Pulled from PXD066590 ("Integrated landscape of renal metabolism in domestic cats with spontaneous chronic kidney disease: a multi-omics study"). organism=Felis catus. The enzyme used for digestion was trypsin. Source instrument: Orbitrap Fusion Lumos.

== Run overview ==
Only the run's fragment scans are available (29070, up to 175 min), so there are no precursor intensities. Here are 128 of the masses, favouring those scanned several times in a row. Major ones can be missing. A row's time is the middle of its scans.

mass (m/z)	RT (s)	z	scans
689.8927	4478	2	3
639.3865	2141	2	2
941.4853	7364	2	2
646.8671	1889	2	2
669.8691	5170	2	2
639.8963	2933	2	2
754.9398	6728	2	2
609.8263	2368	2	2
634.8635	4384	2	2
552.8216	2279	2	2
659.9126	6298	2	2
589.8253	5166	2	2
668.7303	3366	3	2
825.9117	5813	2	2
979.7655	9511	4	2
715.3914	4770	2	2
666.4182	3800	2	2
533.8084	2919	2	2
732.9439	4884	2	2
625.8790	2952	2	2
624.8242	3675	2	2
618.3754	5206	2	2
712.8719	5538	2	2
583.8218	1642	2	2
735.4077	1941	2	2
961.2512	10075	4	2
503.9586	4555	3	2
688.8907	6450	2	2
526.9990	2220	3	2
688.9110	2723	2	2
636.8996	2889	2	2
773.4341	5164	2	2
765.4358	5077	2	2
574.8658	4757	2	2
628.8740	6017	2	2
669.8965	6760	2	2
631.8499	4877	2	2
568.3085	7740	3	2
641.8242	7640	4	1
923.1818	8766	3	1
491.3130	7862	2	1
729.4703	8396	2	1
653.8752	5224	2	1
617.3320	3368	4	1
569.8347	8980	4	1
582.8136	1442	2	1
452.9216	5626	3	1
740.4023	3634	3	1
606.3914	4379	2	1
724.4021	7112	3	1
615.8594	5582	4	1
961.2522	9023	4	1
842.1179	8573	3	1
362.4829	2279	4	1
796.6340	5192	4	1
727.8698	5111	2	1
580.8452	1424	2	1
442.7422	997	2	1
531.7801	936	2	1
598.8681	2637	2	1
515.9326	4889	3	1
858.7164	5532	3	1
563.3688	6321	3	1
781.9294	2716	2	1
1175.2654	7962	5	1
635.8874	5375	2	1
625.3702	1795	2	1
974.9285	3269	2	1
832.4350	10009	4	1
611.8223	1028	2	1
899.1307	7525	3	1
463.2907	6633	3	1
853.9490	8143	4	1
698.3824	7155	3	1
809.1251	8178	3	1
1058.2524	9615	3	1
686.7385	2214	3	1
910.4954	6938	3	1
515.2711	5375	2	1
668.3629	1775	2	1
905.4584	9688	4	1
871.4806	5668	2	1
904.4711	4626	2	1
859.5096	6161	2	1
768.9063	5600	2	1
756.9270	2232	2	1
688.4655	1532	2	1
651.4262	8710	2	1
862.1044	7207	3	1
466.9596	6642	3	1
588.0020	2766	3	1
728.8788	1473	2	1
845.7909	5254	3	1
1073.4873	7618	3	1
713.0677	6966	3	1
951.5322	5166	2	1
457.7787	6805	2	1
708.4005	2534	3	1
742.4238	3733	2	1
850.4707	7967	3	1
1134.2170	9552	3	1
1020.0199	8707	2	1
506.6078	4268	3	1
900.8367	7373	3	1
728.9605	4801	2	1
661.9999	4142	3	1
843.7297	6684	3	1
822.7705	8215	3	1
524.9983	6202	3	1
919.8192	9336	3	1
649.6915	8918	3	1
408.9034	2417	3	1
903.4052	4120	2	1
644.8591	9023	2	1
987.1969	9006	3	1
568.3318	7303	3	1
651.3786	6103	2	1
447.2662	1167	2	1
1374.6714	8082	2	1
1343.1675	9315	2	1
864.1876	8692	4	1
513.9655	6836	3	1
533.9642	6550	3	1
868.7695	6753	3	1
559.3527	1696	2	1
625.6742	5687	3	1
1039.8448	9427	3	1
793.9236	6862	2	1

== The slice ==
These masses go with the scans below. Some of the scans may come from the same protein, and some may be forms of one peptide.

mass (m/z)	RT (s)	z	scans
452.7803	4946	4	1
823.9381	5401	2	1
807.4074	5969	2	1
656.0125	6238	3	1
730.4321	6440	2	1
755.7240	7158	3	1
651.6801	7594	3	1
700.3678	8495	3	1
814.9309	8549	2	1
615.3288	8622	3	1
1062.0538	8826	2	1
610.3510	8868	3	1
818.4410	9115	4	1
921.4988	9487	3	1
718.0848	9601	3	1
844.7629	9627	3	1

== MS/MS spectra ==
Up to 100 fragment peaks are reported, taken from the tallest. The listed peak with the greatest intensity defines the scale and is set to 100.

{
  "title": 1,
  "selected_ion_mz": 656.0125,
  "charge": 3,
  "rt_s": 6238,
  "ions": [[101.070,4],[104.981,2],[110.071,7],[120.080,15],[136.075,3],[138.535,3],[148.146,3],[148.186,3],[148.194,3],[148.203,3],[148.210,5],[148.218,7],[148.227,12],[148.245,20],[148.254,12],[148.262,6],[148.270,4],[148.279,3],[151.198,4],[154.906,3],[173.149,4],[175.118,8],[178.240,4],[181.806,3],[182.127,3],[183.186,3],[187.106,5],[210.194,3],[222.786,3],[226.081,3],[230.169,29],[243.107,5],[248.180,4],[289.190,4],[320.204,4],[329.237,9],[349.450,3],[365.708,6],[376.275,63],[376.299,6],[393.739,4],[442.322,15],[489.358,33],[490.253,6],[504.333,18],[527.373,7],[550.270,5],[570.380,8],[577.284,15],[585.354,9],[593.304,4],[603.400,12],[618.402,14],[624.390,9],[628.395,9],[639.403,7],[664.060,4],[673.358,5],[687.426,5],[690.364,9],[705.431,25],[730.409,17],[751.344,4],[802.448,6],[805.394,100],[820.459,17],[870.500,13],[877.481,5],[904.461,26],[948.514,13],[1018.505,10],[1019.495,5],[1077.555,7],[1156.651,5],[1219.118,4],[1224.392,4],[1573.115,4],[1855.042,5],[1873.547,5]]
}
Putative IDs:
- (tmt)-MESLDVNQDSELK(tmt): 0.99
Source protein: S100/CaBP-9k-type calcium binding subdomain domain-containing protein (FKBP1B, A0ABI7WVN8)
Ion assignments: imm Q at 101.07 | cleaved tag at 230.17 | internal-NQ at 243.11 | y1 at 376.28 | y2 at 489.36 | b2 at 490.25 | b3 at 577.28 | y3 at 618.40 | y4-H2O at 687.43 | b4 at 690.36 | y4 at 705.43 | y5-H2O at 802.45 | b5 at 805.39 | y5 at 820.46 | b6 at 904.46 | y6 at 948.51 | b7 at 1018.51

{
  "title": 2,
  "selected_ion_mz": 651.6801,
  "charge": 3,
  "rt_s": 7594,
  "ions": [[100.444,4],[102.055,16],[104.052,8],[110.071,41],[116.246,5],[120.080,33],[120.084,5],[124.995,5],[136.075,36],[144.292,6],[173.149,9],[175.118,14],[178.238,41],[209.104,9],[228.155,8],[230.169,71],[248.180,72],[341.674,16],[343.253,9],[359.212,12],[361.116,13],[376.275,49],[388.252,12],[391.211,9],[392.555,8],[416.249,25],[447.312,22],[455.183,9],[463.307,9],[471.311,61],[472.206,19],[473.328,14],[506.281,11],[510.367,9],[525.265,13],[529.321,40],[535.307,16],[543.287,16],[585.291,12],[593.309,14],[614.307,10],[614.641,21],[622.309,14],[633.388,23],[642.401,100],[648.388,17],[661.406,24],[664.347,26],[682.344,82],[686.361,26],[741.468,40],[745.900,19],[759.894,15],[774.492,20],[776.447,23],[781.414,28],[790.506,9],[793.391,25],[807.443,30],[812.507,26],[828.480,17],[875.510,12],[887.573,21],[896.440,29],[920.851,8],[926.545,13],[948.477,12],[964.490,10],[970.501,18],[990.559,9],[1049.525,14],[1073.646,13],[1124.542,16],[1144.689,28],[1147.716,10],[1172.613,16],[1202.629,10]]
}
Putative IDs:
- (tmt)-IGELVANMDVPLHC(cam)R: 0.99
Source protein: Phytanoyl-CoA dioxygenase domain-containing protein 1 (PHYHD1, A0ABI8AJ49)
Ion assignments: imm E at 102.06 | imm M at 104.05 | imm H at 110.07 | y1 at 175.12 | cleaved tag at 230.17 | y5 2+ at 341.67 | b1 at 343.25 | internal-NMD at 361.12 | y6 2+ at 391.21 | y3-NH3 at 455.18 | y3 at 472.21 | b3 at 529.32 | y4 at 585.29 | b4 at 642.40 | y5 at 682.34 | b5 at 741.47 | y6 at 781.41 | b6 at 812.51 | y7 at 896.44 | b7 at 926.55 | b9 at 1172.61

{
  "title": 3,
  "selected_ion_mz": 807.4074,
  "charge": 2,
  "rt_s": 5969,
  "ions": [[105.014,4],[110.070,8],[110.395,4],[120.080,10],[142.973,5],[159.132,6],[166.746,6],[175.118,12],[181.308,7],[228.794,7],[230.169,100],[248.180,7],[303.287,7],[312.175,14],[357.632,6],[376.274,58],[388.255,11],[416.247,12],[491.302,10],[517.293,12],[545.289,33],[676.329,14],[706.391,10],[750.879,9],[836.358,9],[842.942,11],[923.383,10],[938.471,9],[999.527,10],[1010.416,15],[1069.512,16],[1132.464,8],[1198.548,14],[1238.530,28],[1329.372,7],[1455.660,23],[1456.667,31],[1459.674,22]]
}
Putative IDs:
- (tmt)-WEMC(cam)SSIDK(tmt): 0.99
Source protein: Alpha-L-fucosidase (FUCA1, A0ABI8ANH3)
Ion assignments: cleaved tag at 230.17 | y1 at 376.27 | a1 at 388.26 | b1 at 416.25 | y2 at 491.30 | a2 at 517.29 | b2 at 545.29 | b3 at 676.33 | b4 at 836.36 | b5 at 923.38 | y6 at 938.47 | b6 at 1010.42 | y7 at 1069.51 | y8 at 1198.55 | b8 at 1238.53

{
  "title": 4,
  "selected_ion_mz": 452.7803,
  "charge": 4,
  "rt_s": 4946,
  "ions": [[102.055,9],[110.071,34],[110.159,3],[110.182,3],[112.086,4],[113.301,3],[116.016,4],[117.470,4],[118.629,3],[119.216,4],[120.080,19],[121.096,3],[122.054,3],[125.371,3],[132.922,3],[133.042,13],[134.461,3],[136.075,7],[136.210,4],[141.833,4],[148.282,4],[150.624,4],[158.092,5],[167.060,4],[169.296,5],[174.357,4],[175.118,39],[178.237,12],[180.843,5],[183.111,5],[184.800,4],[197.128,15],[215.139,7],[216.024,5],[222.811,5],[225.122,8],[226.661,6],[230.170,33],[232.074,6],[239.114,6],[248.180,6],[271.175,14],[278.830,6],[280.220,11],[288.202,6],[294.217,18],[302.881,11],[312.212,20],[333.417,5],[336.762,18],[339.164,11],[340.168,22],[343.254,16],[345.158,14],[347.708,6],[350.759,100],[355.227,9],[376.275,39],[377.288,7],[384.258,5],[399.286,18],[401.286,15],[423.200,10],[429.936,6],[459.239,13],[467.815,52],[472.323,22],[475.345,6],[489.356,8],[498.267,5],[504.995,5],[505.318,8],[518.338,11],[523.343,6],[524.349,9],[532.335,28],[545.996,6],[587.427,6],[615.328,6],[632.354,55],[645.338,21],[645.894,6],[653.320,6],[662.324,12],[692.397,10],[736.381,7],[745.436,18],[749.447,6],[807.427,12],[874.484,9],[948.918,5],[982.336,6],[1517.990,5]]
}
Putative IDs:
- (tmt)-K(tmt)LPHELC(cam)ALIR: 0.99
Source protein: Alpha-MPP (PMPCA, A0ABI8A4T2)
Ion assignments: imm E at 102.06 | imm H at 110.07 | imm R-NH3 at 112.09 | imm C(cam) at 133.04 | y1-NH3 at 158.09 | y1 at 175.12 | cleaved tag at 230.17 | internal-C(cam)A at 232.07 | y2-NH3 at 271.18 | y2 at 288.20 | b1 2+ at 294.22 | b4 3+ at 312.21 | internal-LC(cam)A at 345.16 | b2 2+ at 350.76 | b5 3+ at 355.23 | y3-NH3 at 384.26 | b3 2+ at 399.29 | y3 at 401.29 | b4 2+ at 467.82 | y4 at 472.32 | b5 2+ at 532.34 | b1 at 587.43 | y5-NH3 at 615.33 | y5 at 632.35 | y6 at 745.44 | y7 at 874.48

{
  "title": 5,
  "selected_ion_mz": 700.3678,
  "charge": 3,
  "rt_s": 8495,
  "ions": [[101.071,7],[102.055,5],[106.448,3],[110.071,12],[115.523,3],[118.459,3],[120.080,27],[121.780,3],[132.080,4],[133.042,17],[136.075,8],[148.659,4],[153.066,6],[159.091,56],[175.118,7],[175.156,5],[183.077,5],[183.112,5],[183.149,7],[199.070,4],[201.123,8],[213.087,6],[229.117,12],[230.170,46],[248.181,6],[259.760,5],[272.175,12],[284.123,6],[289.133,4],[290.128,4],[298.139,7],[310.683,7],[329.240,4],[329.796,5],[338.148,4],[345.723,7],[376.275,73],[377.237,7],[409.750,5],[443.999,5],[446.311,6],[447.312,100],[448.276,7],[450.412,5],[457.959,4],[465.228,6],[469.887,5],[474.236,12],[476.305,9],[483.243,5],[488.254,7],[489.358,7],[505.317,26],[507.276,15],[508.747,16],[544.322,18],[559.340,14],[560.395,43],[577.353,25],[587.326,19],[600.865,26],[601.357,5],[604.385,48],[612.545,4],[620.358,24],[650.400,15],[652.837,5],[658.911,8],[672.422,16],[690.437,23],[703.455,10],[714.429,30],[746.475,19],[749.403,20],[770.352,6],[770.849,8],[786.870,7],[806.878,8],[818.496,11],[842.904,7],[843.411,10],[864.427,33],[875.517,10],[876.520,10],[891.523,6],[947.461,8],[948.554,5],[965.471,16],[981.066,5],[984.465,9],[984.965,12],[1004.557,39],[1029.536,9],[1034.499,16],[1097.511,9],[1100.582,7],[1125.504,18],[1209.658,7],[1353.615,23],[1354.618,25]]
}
Putative IDs:
- (tmt)-NYLEDTC(cam)VEWLAK(tmt): 0.99
Source protein: MHC class I antigen (FLA-E, A0A516V1E7)
Ion assignments: imm E at 102.06 | imm C(cam) at 133.04 | imm Y at 136.08 | imm W at 159.09 | cleaved tag at 230.17 | y1 at 376.28 | y2 at 447.31 | b2 at 507.28 | y3 at 560.40 | b3 at 620.36 | y4 at 746.48 | b4 at 749.40 | b5 at 864.43 | y5 at 875.52 | y5 isotope at 876.52 | b6-H2O at 947.46 | b6 at 965.47 | a7 at 1097.51 | b7 at 1125.50 | b9 at 1353.62 | b9 isotope at 1354.62

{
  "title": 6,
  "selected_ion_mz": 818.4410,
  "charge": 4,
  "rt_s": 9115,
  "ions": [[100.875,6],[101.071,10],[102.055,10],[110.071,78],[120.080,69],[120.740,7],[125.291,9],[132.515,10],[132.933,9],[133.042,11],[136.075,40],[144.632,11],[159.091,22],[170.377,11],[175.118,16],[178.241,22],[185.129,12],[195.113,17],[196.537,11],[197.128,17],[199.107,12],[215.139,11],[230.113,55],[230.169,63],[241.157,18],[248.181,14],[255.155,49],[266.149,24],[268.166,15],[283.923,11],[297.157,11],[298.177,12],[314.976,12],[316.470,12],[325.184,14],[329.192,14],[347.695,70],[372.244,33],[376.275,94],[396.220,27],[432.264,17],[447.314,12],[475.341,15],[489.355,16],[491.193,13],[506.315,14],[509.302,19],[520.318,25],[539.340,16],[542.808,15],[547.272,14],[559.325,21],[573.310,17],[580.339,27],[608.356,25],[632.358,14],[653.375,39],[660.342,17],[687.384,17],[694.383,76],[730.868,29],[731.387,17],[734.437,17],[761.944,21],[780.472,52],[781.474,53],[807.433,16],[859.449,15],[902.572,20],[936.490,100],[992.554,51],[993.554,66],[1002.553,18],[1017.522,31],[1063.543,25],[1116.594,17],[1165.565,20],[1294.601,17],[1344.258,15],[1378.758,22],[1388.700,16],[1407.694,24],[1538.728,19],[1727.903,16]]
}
Putative IDs:
- (tmt)-AAHANPPTLLLPVAHMLEGGDPADFAFLR: 0.99
Source protein: Mannosyl-oligosaccharide glucosidase (MOGS, A0ABI7Y258)
Ion assignments: imm E at 102.06 | imm H at 110.07 | imm F at 120.08 | y1 at 175.12 | cleaved tag at 230.17 | b3 2+ at 255.16 | internal-PVA at 268.17 | b5 2+ at 347.70 | b2 at 372.24 | b6 2+ at 396.22 | b3 at 509.30 | b9-H2O 2+ at 542.81 | b4 at 580.34 | b10 2+ at 608.36 | y5 at 653.38 | b5 at 694.38 | y8 at 936.49 | y11 at 1165.57 | y12 at 1294.60 | y13 at 1407.69 | y14 at 1538.73

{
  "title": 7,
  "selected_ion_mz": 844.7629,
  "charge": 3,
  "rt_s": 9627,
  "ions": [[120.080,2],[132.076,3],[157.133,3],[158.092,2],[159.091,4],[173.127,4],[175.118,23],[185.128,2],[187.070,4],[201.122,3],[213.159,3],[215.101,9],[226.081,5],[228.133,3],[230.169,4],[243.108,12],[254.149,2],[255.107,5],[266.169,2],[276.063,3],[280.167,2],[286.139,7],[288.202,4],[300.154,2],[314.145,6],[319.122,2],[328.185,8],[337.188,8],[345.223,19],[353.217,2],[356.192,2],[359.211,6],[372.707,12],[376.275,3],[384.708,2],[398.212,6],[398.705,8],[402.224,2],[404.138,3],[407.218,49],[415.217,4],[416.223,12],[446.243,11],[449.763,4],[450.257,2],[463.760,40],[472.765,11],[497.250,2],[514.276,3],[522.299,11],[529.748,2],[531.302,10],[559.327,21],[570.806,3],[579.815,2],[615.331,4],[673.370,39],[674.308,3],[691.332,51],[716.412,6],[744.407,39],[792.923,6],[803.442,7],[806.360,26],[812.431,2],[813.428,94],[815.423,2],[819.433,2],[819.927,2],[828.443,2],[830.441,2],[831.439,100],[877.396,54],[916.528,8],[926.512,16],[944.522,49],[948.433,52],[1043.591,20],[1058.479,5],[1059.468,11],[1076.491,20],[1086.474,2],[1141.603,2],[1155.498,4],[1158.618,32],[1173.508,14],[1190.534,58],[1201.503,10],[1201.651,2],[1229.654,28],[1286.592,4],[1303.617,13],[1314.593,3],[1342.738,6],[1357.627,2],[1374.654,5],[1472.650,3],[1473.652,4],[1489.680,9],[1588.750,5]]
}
Putative IDs:
- (tmt)-ESLNASIVDAINQAADC(cam)WGIR: 0.99
Source protein: Band 7 domain-containing protein (STOML2, A0ABI7WVI0)
Ion assignments: internal-AI-CO at 157.13 | y1-NH3 at 158.09 | imm W at 159.09 | internal-SL-CO at 173.13 | y1 at 175.12 | internal-AI at 185.13 | internal-DA at 187.07 | internal-SL at 201.12 | internal-IV at 213.16 | internal-VD at 215.10 | internal-LN at 228.13 | cleaved tag at 230.17 | internal-NQ at 243.11 | internal-DC(cam) at 276.06 | internal-VDA at 286.14 | y2 at 288.20 | internal-DAI at 300.15 | internal-NQA at 314.15 | internal-IVD at 328.19 | y3 at 345.22 | internal-INQ at 356.19 | b1 at 359.21 | internal-C(cam)WG at 404.14 | internal-SIVD at 415.22 | b2 at 446.24 | y4-NH3 at 514.28 | y9-H2O 2+ at 529.75 | y4 at 531.30 | b3 at 559.33 | b4 at 673.37 | y5-NH3 at 674.31 | y5 at 691.33 | a5 at 716.41 | b5 at 744.41 | a6 at 803.44 | y6 at 806.36 | b6-H2O at 813.43 | b6 at 831.44 | y7 at 877.40 | a7 at 916.53 | b7-H2O at 926.51 | b7 at 944.52 | y8 at 948.43 | b8 at 1043.59 | y9-H2O at 1058.48 | y9-NH3 at 1059.47 | y9 at 1076.49 | b9 at 1158.62 | y10-NH3 at 1173.51 | y10 at 1190.53 | b10 at 1229.65 | y11-NH3 at 1286.59 | y11 at 1303.62 | b11 at 1342.74 | y12-NH3 at 1357.63 | y12 at 1374.65 | y13-NH3 at 1472.65 | y13-NH3 isotope at 1473.65 | y13 at 1489.68 | y14 at 1588.75

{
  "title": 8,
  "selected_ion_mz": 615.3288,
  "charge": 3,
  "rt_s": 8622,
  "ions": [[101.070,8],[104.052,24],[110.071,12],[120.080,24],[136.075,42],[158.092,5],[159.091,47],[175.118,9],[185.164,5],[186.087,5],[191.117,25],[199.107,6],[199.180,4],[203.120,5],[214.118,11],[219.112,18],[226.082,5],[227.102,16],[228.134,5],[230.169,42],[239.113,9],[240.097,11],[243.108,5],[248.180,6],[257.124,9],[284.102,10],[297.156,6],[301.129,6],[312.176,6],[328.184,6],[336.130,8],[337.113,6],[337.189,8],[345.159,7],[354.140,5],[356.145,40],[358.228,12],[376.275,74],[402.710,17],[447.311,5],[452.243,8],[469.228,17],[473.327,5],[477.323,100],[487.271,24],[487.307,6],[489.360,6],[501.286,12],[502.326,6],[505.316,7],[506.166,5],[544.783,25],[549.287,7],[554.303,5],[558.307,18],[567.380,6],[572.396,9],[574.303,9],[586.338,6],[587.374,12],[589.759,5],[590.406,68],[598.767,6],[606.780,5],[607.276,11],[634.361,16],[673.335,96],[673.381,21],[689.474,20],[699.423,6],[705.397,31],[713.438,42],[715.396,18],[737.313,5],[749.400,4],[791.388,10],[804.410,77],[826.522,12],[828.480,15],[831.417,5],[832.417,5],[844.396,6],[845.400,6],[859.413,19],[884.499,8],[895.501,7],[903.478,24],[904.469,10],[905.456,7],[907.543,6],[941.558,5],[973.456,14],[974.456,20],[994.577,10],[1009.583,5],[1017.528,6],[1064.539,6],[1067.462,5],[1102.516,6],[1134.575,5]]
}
Putative IDs:
- AFYPEEISSMVLTK(tmt): 0.99
Source protein: Heat shock protein family A (Hsp70) member 1B (LOC105260573, A0ABI7Y0D6)
Ion assignments: imm M at 104.05 | imm F at 120.08 | imm Y at 136.08 | a2 at 191.12 | b2 at 219.11 | cleaved tag at 230.17 | internal-PEE at 356.15 | y1 at 376.28 | internal-PEEI at 469.23 | y2 at 477.32 | y3-H2O at 572.40 | y3 at 590.41 | y4 at 689.47 | b6 at 737.31 | y6 at 907.54 | y7 at 994.58

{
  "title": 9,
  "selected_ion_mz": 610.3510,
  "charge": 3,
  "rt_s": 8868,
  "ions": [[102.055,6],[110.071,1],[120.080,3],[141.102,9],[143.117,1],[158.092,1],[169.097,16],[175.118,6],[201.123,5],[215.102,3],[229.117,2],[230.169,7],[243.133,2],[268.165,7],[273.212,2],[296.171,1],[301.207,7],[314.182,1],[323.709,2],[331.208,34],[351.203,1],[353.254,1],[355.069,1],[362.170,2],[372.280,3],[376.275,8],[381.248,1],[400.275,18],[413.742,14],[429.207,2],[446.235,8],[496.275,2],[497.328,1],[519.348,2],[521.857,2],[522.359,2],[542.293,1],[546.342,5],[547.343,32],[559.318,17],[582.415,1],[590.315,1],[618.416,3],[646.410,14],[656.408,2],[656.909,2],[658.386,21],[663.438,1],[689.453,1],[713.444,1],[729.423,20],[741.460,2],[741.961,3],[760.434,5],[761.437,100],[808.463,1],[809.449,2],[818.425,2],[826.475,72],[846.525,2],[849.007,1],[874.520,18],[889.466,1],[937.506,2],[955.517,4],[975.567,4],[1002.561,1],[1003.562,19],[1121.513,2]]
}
Putative IDs:
- (tmt)-AVFVDLEPAVIDGVR: 0.99
Source protein: a variant or close relative of Tubulin alpha 1c (A0ABI7ZID2)
Ion assignments: imm E at 102.06 | imm F at 120.08 | internal-PA-CO at 141.10 | y1-NH3 at 158.09 | internal-PA at 169.10 | y1 at 175.12 | internal-DL-CO at 201.12 | internal-VD at 215.10 | internal-DL at 229.12 | cleaved tag at 230.17 | internal-LE at 243.13 | internal-PAV at 268.17 | a1 at 273.21 | b1 at 301.21 | y3-NH3 at 314.18 | y3 at 331.21 | internal-FVD at 362.17 | a2 at 372.28 | internal-PAVI at 381.25 | b2 at 400.28 | y8 2+ at 413.74 | y4-NH3 at 429.21 | y4 at 446.24 | internal-PAVID at 496.28 | a3 at 519.35 | y5-NH3 at 542.29 | b3 at 547.34 | y5 at 559.32 | a4 at 618.42 | b4 at 646.41 | y6 at 658.39 | y7 at 729.42 | b5 at 761.44 | y8-H2O at 808.46 | y8-NH3 at 809.45 | y8 at 826.48 | a6 at 846.53 | b6 at 874.52 | y9-H2O at 937.51 | y9 at 955.52 | a7 at 975.57 | b7 at 1003.56

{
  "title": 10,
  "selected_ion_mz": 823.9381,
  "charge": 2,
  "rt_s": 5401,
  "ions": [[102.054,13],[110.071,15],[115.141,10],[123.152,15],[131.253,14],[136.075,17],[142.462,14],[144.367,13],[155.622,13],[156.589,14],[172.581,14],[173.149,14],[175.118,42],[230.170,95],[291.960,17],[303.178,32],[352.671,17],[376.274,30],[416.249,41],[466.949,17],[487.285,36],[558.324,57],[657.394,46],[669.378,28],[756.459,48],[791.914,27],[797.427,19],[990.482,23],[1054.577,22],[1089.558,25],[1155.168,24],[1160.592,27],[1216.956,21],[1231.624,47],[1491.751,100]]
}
Putative IDs:
- (tmt)-WAAVVVSSGEEQR: 0.99
Source protein: MHC class I antigen (FLA-E, A0A516V1E7)
Ion assignments: imm E at 102.05 | y1 at 175.12 | cleaved tag at 230.17 | y2 at 303.18 | b1 at 416.25 | b2 at 487.29 | b3 at 558.32 | b4 at 657.39 | b5 at 756.46 | y9 at 990.48 | y10 at 1089.56 | y11 at 1160.59 | y12 at 1231.62

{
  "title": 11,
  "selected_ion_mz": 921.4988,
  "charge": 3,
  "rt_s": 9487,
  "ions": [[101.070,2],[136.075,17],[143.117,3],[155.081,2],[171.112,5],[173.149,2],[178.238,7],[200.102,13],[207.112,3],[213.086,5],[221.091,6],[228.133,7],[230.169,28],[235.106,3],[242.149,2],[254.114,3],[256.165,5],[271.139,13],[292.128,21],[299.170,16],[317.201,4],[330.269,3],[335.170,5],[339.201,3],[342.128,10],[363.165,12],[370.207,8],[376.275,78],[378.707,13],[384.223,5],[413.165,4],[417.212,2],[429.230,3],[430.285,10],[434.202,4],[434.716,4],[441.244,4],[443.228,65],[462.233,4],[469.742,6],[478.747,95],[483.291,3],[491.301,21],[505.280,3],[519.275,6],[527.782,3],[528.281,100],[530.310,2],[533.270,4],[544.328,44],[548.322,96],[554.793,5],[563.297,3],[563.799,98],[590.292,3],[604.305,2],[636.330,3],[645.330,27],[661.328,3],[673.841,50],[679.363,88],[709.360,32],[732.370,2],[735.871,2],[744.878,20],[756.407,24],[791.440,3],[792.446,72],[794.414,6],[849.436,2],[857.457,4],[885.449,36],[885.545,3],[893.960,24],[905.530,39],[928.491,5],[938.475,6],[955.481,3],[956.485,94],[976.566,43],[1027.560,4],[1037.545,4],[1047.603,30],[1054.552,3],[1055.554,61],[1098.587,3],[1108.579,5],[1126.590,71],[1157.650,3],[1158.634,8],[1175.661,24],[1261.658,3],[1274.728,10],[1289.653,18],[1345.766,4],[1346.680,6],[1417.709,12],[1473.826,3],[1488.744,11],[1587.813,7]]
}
Putative IDs:
- (tmt)-SINPDEAVAYGAAVQAAILMGDK(tmt): 0.99
Source protein: Heat shock protein family A (Hsp70) member 1B (LOC105260573, A0ABI7Y0D6)
Ion assignments: imm Q at 101.07 | imm Y at 136.08 | internal-AV-CO at 143.12 | internal-AV at 171.11 | internal-QA at 200.10 | internal-AY-CO at 207.11 | internal-PD at 213.09 | internal-YG at 221.09 | internal-IN at 228.13 | cleaved tag at 230.17 | internal-AY at 235.11 | internal-AVA at 242.15 | internal-AAI at 256.17 | internal-QAA at 271.14 | internal-AYG at 292.13 | internal-AVQ at 299.17 | b1 at 317.20 | internal-PDE at 342.13 | internal-AYGA at 363.17 | internal-AAVQ at 370.21 | y1 at 376.28 | internal-QAAI at 384.22 | internal-PDEA at 413.17 | b2 at 430.29 | y2 at 491.30 | y3-H2O at 530.31 | b3 at 544.33 | y3 at 548.32 | y4 at 679.36 | b5 at 756.41 | y5 at 792.45 | a6 at 857.46 | b6 at 885.45 | y6 at 905.53 | a7 at 928.49 | b7-H2O at 938.48 | b7 at 956.49 | y7 at 976.57 | a8 at 1027.56 | b8-H2O at 1037.55 | y8 at 1047.60 | b8 at 1055.55 | b9-H2O at 1108.58 | b9 at 1126.59 | y9-H2O at 1157.65 | y9-NH3 at 1158.63 | y9 at 1175.66 | a10 at 1261.66 | y10 at 1274.73 | b10 at 1289.65 | y11 at 1345.77 | b11 at 1346.68 | b12 at 1417.71 | y13 at 1473.83 | b13 at 1488.74 | b14 at 1587.81

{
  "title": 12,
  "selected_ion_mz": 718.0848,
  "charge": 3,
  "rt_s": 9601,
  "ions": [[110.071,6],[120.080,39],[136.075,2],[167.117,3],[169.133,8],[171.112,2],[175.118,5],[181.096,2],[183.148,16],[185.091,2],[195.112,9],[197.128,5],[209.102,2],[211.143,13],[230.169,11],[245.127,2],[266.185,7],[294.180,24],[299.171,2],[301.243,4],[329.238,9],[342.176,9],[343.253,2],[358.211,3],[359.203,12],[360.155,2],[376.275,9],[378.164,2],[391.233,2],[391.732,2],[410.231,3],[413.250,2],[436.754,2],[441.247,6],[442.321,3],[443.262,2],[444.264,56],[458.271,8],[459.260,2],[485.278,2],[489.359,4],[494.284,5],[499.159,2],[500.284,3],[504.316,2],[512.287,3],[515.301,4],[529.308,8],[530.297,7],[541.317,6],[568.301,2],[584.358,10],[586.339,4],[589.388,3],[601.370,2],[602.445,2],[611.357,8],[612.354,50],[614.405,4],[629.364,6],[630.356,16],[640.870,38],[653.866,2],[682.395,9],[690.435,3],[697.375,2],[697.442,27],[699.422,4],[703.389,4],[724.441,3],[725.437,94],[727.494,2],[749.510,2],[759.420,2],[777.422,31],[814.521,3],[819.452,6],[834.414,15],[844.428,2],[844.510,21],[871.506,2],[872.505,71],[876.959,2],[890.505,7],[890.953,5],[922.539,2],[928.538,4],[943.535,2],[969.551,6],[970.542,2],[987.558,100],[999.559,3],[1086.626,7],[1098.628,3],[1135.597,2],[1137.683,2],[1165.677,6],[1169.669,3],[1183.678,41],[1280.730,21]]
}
Putative IDs:
- (tmt)-VDPALFPPVPLFTAVPSR: 0.99
Source protein: Mannosyl-oligosaccharide glucosidase (MOGS, A0ABI7Y258)
Ion assignments: imm F at 120.08 | internal-PP-CO at 167.12 | internal-PV-CO at 169.13 | internal-AV at 171.11 | y1 at 175.12 | internal-PL-CO at 183.15 | internal-PS at 185.09 | internal-PP at 195.11 | internal-PV at 197.13 | internal-PL at 211.14 | cleaved tag at 230.17 | internal-FP at 245.13 | internal-PPV at 294.18 | a1 at 301.24 | b1 at 329.24 | y3-NH3 at 342.18 | internal-LFP at 358.21 | y3 at 359.20 | internal-PPVP at 391.23 | y8-H2O 2+ at 436.75 | y4-NH3 at 441.25 | b2 at 444.26 | y4 at 458.27 | internal-PLFT at 459.26 | y9-H2O 2+ at 485.28 | y9 2+ at 494.28 | internal-PPVPL at 504.32 | y5 at 529.31 | internal-PLFTA at 530.30 | b3 at 541.32 | a4 at 584.36 | b4 at 612.35 | internal-PLFTAV at 629.36 | y6 at 630.36 | y12 2+ at 640.87 | a5 at 697.44 | b5 at 725.44 | y7 at 777.42 | a6 at 844.51 | b6 at 872.51 | y8 at 890.51 | b7 at 969.55 | y9 at 987.56 | y10 at 1086.63 | a9 at 1137.68 | b9 at 1165.68 | y11 at 1183.68 | y12 at 1280.73

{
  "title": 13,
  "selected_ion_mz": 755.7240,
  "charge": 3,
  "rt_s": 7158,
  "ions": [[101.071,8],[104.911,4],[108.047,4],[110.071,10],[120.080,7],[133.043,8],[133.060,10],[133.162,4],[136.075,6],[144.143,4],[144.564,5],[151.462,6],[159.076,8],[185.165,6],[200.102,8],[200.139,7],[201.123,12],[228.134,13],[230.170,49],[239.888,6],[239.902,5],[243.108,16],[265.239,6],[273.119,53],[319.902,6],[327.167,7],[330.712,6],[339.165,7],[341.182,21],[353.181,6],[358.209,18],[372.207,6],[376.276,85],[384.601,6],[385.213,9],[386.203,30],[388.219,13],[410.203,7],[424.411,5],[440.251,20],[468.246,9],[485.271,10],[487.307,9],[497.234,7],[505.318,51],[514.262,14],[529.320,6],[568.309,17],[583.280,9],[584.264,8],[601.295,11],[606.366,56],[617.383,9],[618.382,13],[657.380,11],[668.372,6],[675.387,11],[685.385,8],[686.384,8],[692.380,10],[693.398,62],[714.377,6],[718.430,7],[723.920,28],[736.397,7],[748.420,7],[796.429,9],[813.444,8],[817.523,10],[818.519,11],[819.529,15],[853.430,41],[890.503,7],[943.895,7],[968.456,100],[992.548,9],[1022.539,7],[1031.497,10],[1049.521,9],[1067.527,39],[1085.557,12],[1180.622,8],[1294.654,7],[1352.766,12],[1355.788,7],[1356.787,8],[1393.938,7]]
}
Putative IDs:
- TGNLVSLSAQNLVDC(cam)STEK(tmt): 0.99
Source protein: Cathepsin S (CTSS, A0ABI7ZW52)
Ion assignments: imm Q at 101.07 | imm C(cam) at 133.04 | b2 at 159.08 | internal-AQ at 200.10 | internal-NL-CO at 200.14 | internal-SL at 201.12 | internal-NL at 228.13 | cleaved tag at 230.17 | internal-QN at 243.11 | b3 at 273.12 | a4 at 358.21 | y1 at 376.28 | b4 at 386.20 | b5-NH3 at 468.25 | b5 at 485.27 | y2-H2O at 487.31 | y2 at 505.32 | y3 at 606.37 | y4-H2O at 675.39 | b7 at 685.39 | y4 at 693.40 | y5 at 853.43 | y6 at 968.46 | y7-H2O at 1049.52 | y7 at 1067.53 | b11 at 1085.56 | y9 at 1294.65

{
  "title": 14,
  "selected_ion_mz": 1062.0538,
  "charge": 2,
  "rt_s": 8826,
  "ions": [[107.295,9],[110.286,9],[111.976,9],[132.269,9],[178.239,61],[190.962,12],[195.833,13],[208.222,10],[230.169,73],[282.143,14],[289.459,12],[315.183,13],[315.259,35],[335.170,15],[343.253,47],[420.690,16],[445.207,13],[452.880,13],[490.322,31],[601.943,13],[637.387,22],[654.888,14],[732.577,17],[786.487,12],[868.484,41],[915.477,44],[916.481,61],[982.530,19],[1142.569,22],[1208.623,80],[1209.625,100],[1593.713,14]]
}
Putative IDs:
- (tmt)-IFFYDPENPPASEVIR: 0.90
Source protein: Paraoxonase (PON1, A0ABI7WBS0)
Ion assignments: cleaved tag at 230.17 | a1 at 315.26 | b1 at 343.25 | b2 at 490.32 | b3 at 637.39 | y8 at 868.48 | b5 at 915.48 | y9 at 982.53 | y11 at 1208.62 | y11 isotope at 1209.63

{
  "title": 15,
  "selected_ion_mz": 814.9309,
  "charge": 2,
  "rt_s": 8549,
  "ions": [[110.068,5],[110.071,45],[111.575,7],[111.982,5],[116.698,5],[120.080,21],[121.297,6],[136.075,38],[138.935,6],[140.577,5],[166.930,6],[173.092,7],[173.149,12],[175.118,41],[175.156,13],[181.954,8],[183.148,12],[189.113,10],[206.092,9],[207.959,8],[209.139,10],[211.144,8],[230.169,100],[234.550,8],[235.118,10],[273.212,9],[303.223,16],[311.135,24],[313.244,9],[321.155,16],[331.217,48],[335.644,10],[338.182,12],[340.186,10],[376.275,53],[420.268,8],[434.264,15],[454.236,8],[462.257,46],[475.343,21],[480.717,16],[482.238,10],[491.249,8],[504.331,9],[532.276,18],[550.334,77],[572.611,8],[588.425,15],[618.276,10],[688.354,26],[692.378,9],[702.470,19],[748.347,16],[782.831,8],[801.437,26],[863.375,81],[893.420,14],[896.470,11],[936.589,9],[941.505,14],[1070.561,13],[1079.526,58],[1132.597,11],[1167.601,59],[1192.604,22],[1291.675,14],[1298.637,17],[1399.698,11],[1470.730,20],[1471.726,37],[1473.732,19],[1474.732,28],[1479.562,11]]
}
Putative IDs:
- (tmt)-TMPELYDLVYR: 0.99
Source protein: Alpha-L-fucosidase (FUCA1, A0ABI8ANH3)
Ion assignments: imm Y at 136.08 | y1 at 175.12 | cleaved tag at 230.17 | a1 at 303.22 | y2-NH3 at 321.16 | b1 at 331.22 | y2 at 338.18 | internal-PEL at 340.19 | a2 at 434.26 | b2 at 462.26 | internal-YDLV at 491.25 | y4 at 550.33 | internal-PELYD at 618.28 | b4 at 688.35 | b5 at 801.44 | y7 at 941.51 | b7 at 1079.53 | y9 at 1167.60 | b8 at 1192.60 | b9 at 1291.68 | y10 at 1298.64

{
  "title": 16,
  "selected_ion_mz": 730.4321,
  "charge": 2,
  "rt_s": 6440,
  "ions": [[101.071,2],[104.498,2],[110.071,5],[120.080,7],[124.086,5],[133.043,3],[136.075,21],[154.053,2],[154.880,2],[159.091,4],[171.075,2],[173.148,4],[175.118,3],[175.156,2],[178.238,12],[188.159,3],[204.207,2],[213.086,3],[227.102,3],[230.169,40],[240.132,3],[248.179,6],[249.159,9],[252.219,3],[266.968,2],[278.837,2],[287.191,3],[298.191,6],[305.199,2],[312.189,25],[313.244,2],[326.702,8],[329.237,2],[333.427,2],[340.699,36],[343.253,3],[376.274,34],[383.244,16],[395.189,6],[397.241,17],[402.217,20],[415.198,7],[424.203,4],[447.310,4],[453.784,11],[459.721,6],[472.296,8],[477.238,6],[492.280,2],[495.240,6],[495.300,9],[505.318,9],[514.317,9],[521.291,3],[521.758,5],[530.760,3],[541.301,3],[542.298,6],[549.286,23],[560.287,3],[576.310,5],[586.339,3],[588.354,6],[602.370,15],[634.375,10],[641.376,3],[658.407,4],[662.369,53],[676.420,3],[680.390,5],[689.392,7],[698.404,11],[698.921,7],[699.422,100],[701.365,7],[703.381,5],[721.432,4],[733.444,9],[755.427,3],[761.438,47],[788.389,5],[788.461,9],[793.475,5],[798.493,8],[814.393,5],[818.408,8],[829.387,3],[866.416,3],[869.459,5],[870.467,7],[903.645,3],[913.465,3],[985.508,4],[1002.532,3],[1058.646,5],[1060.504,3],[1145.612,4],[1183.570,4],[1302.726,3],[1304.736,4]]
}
Putative IDs:
- (tmt)-GDFLVPPEK(tmt): 0.99
Source protein: Phytanoyl-CoA dioxygenase domain-containing protein 1 (PHYHD1, A0ABI8AJ49)
Ion assignments: imm F at 120.08 | cleaved tag at 230.17 | b1 at 287.19 | y1 at 376.27 | b2 at 402.22 | y2 at 505.32 | a3 at 521.29 | b3 at 549.29 | y3 at 602.37 | a4 at 634.38 | b4 at 662.37 | y4 at 699.42 | parent-H2O 2+ at 721.43 | a5 at 733.44 | b5 at 761.44 | y5 at 798.49 | y7 at 1058.65

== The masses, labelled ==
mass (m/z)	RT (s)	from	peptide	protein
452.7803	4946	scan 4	(tmt)-K(tmt)LPHELC(cam)ALIR	PMPCA
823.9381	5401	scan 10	(tmt)-WAAVVVSSGEEQR	FLA-E
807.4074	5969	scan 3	(tmt)-WEMC(cam)SSIDK(tmt)	FUCA1
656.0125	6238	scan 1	(tmt)-MESLDVNQDSELK(tmt)	FKBP1B
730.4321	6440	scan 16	(tmt)-GDFLVPPEK(tmt)	PHYHD1
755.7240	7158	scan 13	TGNLVSLSAQNLVDC(cam)STEK(tmt)	CTSS
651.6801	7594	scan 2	(tmt)-IGELVANMDVPLHC(cam)R	PHYHD1
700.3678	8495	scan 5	(tmt)-NYLEDTC(cam)VEWLAK(tmt)	FLA-E
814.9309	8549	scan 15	(tmt)-TMPELYDLVYR	FUCA1
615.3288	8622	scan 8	AFYPEEISSMVLTK(tmt)	Heat shock protein family A (Hsp70) member 1B (A0ABI7Y0D6)
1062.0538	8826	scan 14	(tmt)-IFFYDPENPPASEVIR	PON1
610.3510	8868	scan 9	(tmt)-AVFVDLEPAVIDGVR	a variant or close relative of Tubulin alpha 1c (A0ABI7ZID2)
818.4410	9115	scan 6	(tmt)-AAHANPPTLLLPVAHMLEGGDPADFAFLR	MOGS
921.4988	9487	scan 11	(tmt)-SINPDEAVAYGAAVQAAILMGDK(tmt)	Heat shock protein family A (Hsp70) member 1B (A0ABI7Y0D6)
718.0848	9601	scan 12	(tmt)-VDPALFPPVPLFTAVPSR	MOGS
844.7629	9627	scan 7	(tmt)-ESLNASIVDAINQAADC(cam)WGIR	STOML2

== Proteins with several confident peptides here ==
- Scans 2 and 16: 2 peptides of Phytanoyl-CoA dioxygenase domain-containing protein 1 (PHYHD1, A0ABI8AJ49). These scans cover residues 36-50 and 89-97 of its 290 residues.
- Scans 3 and 15: 2 peptides of Alpha-L-fucosidase (FUCA1, A0ABI8ANH3). These scans cover residues 206-216 and 288-296 of its 461 residues.
- Scans 5 and 10: 2 peptides of MHC class I antigen (FLA-E, A0A516V1E7). These scans cover residues 182-194 and 268-280 of its 362 residues.
- Scans 6 and 12: 2 peptides of Mannosyl-oligosaccharide glucosidase (MOGS, A0ABI7Y258). These scans cover residues 423-440 and 506-534 of its 836 residues.
- Scans 8 and 11: 2 peptides of Heat shock protein family A (Hsp70) member 1B (LOC105260573, A0ABI7Y0D6). These scans cover residues 113-126 and 362-384 of its 641 residues.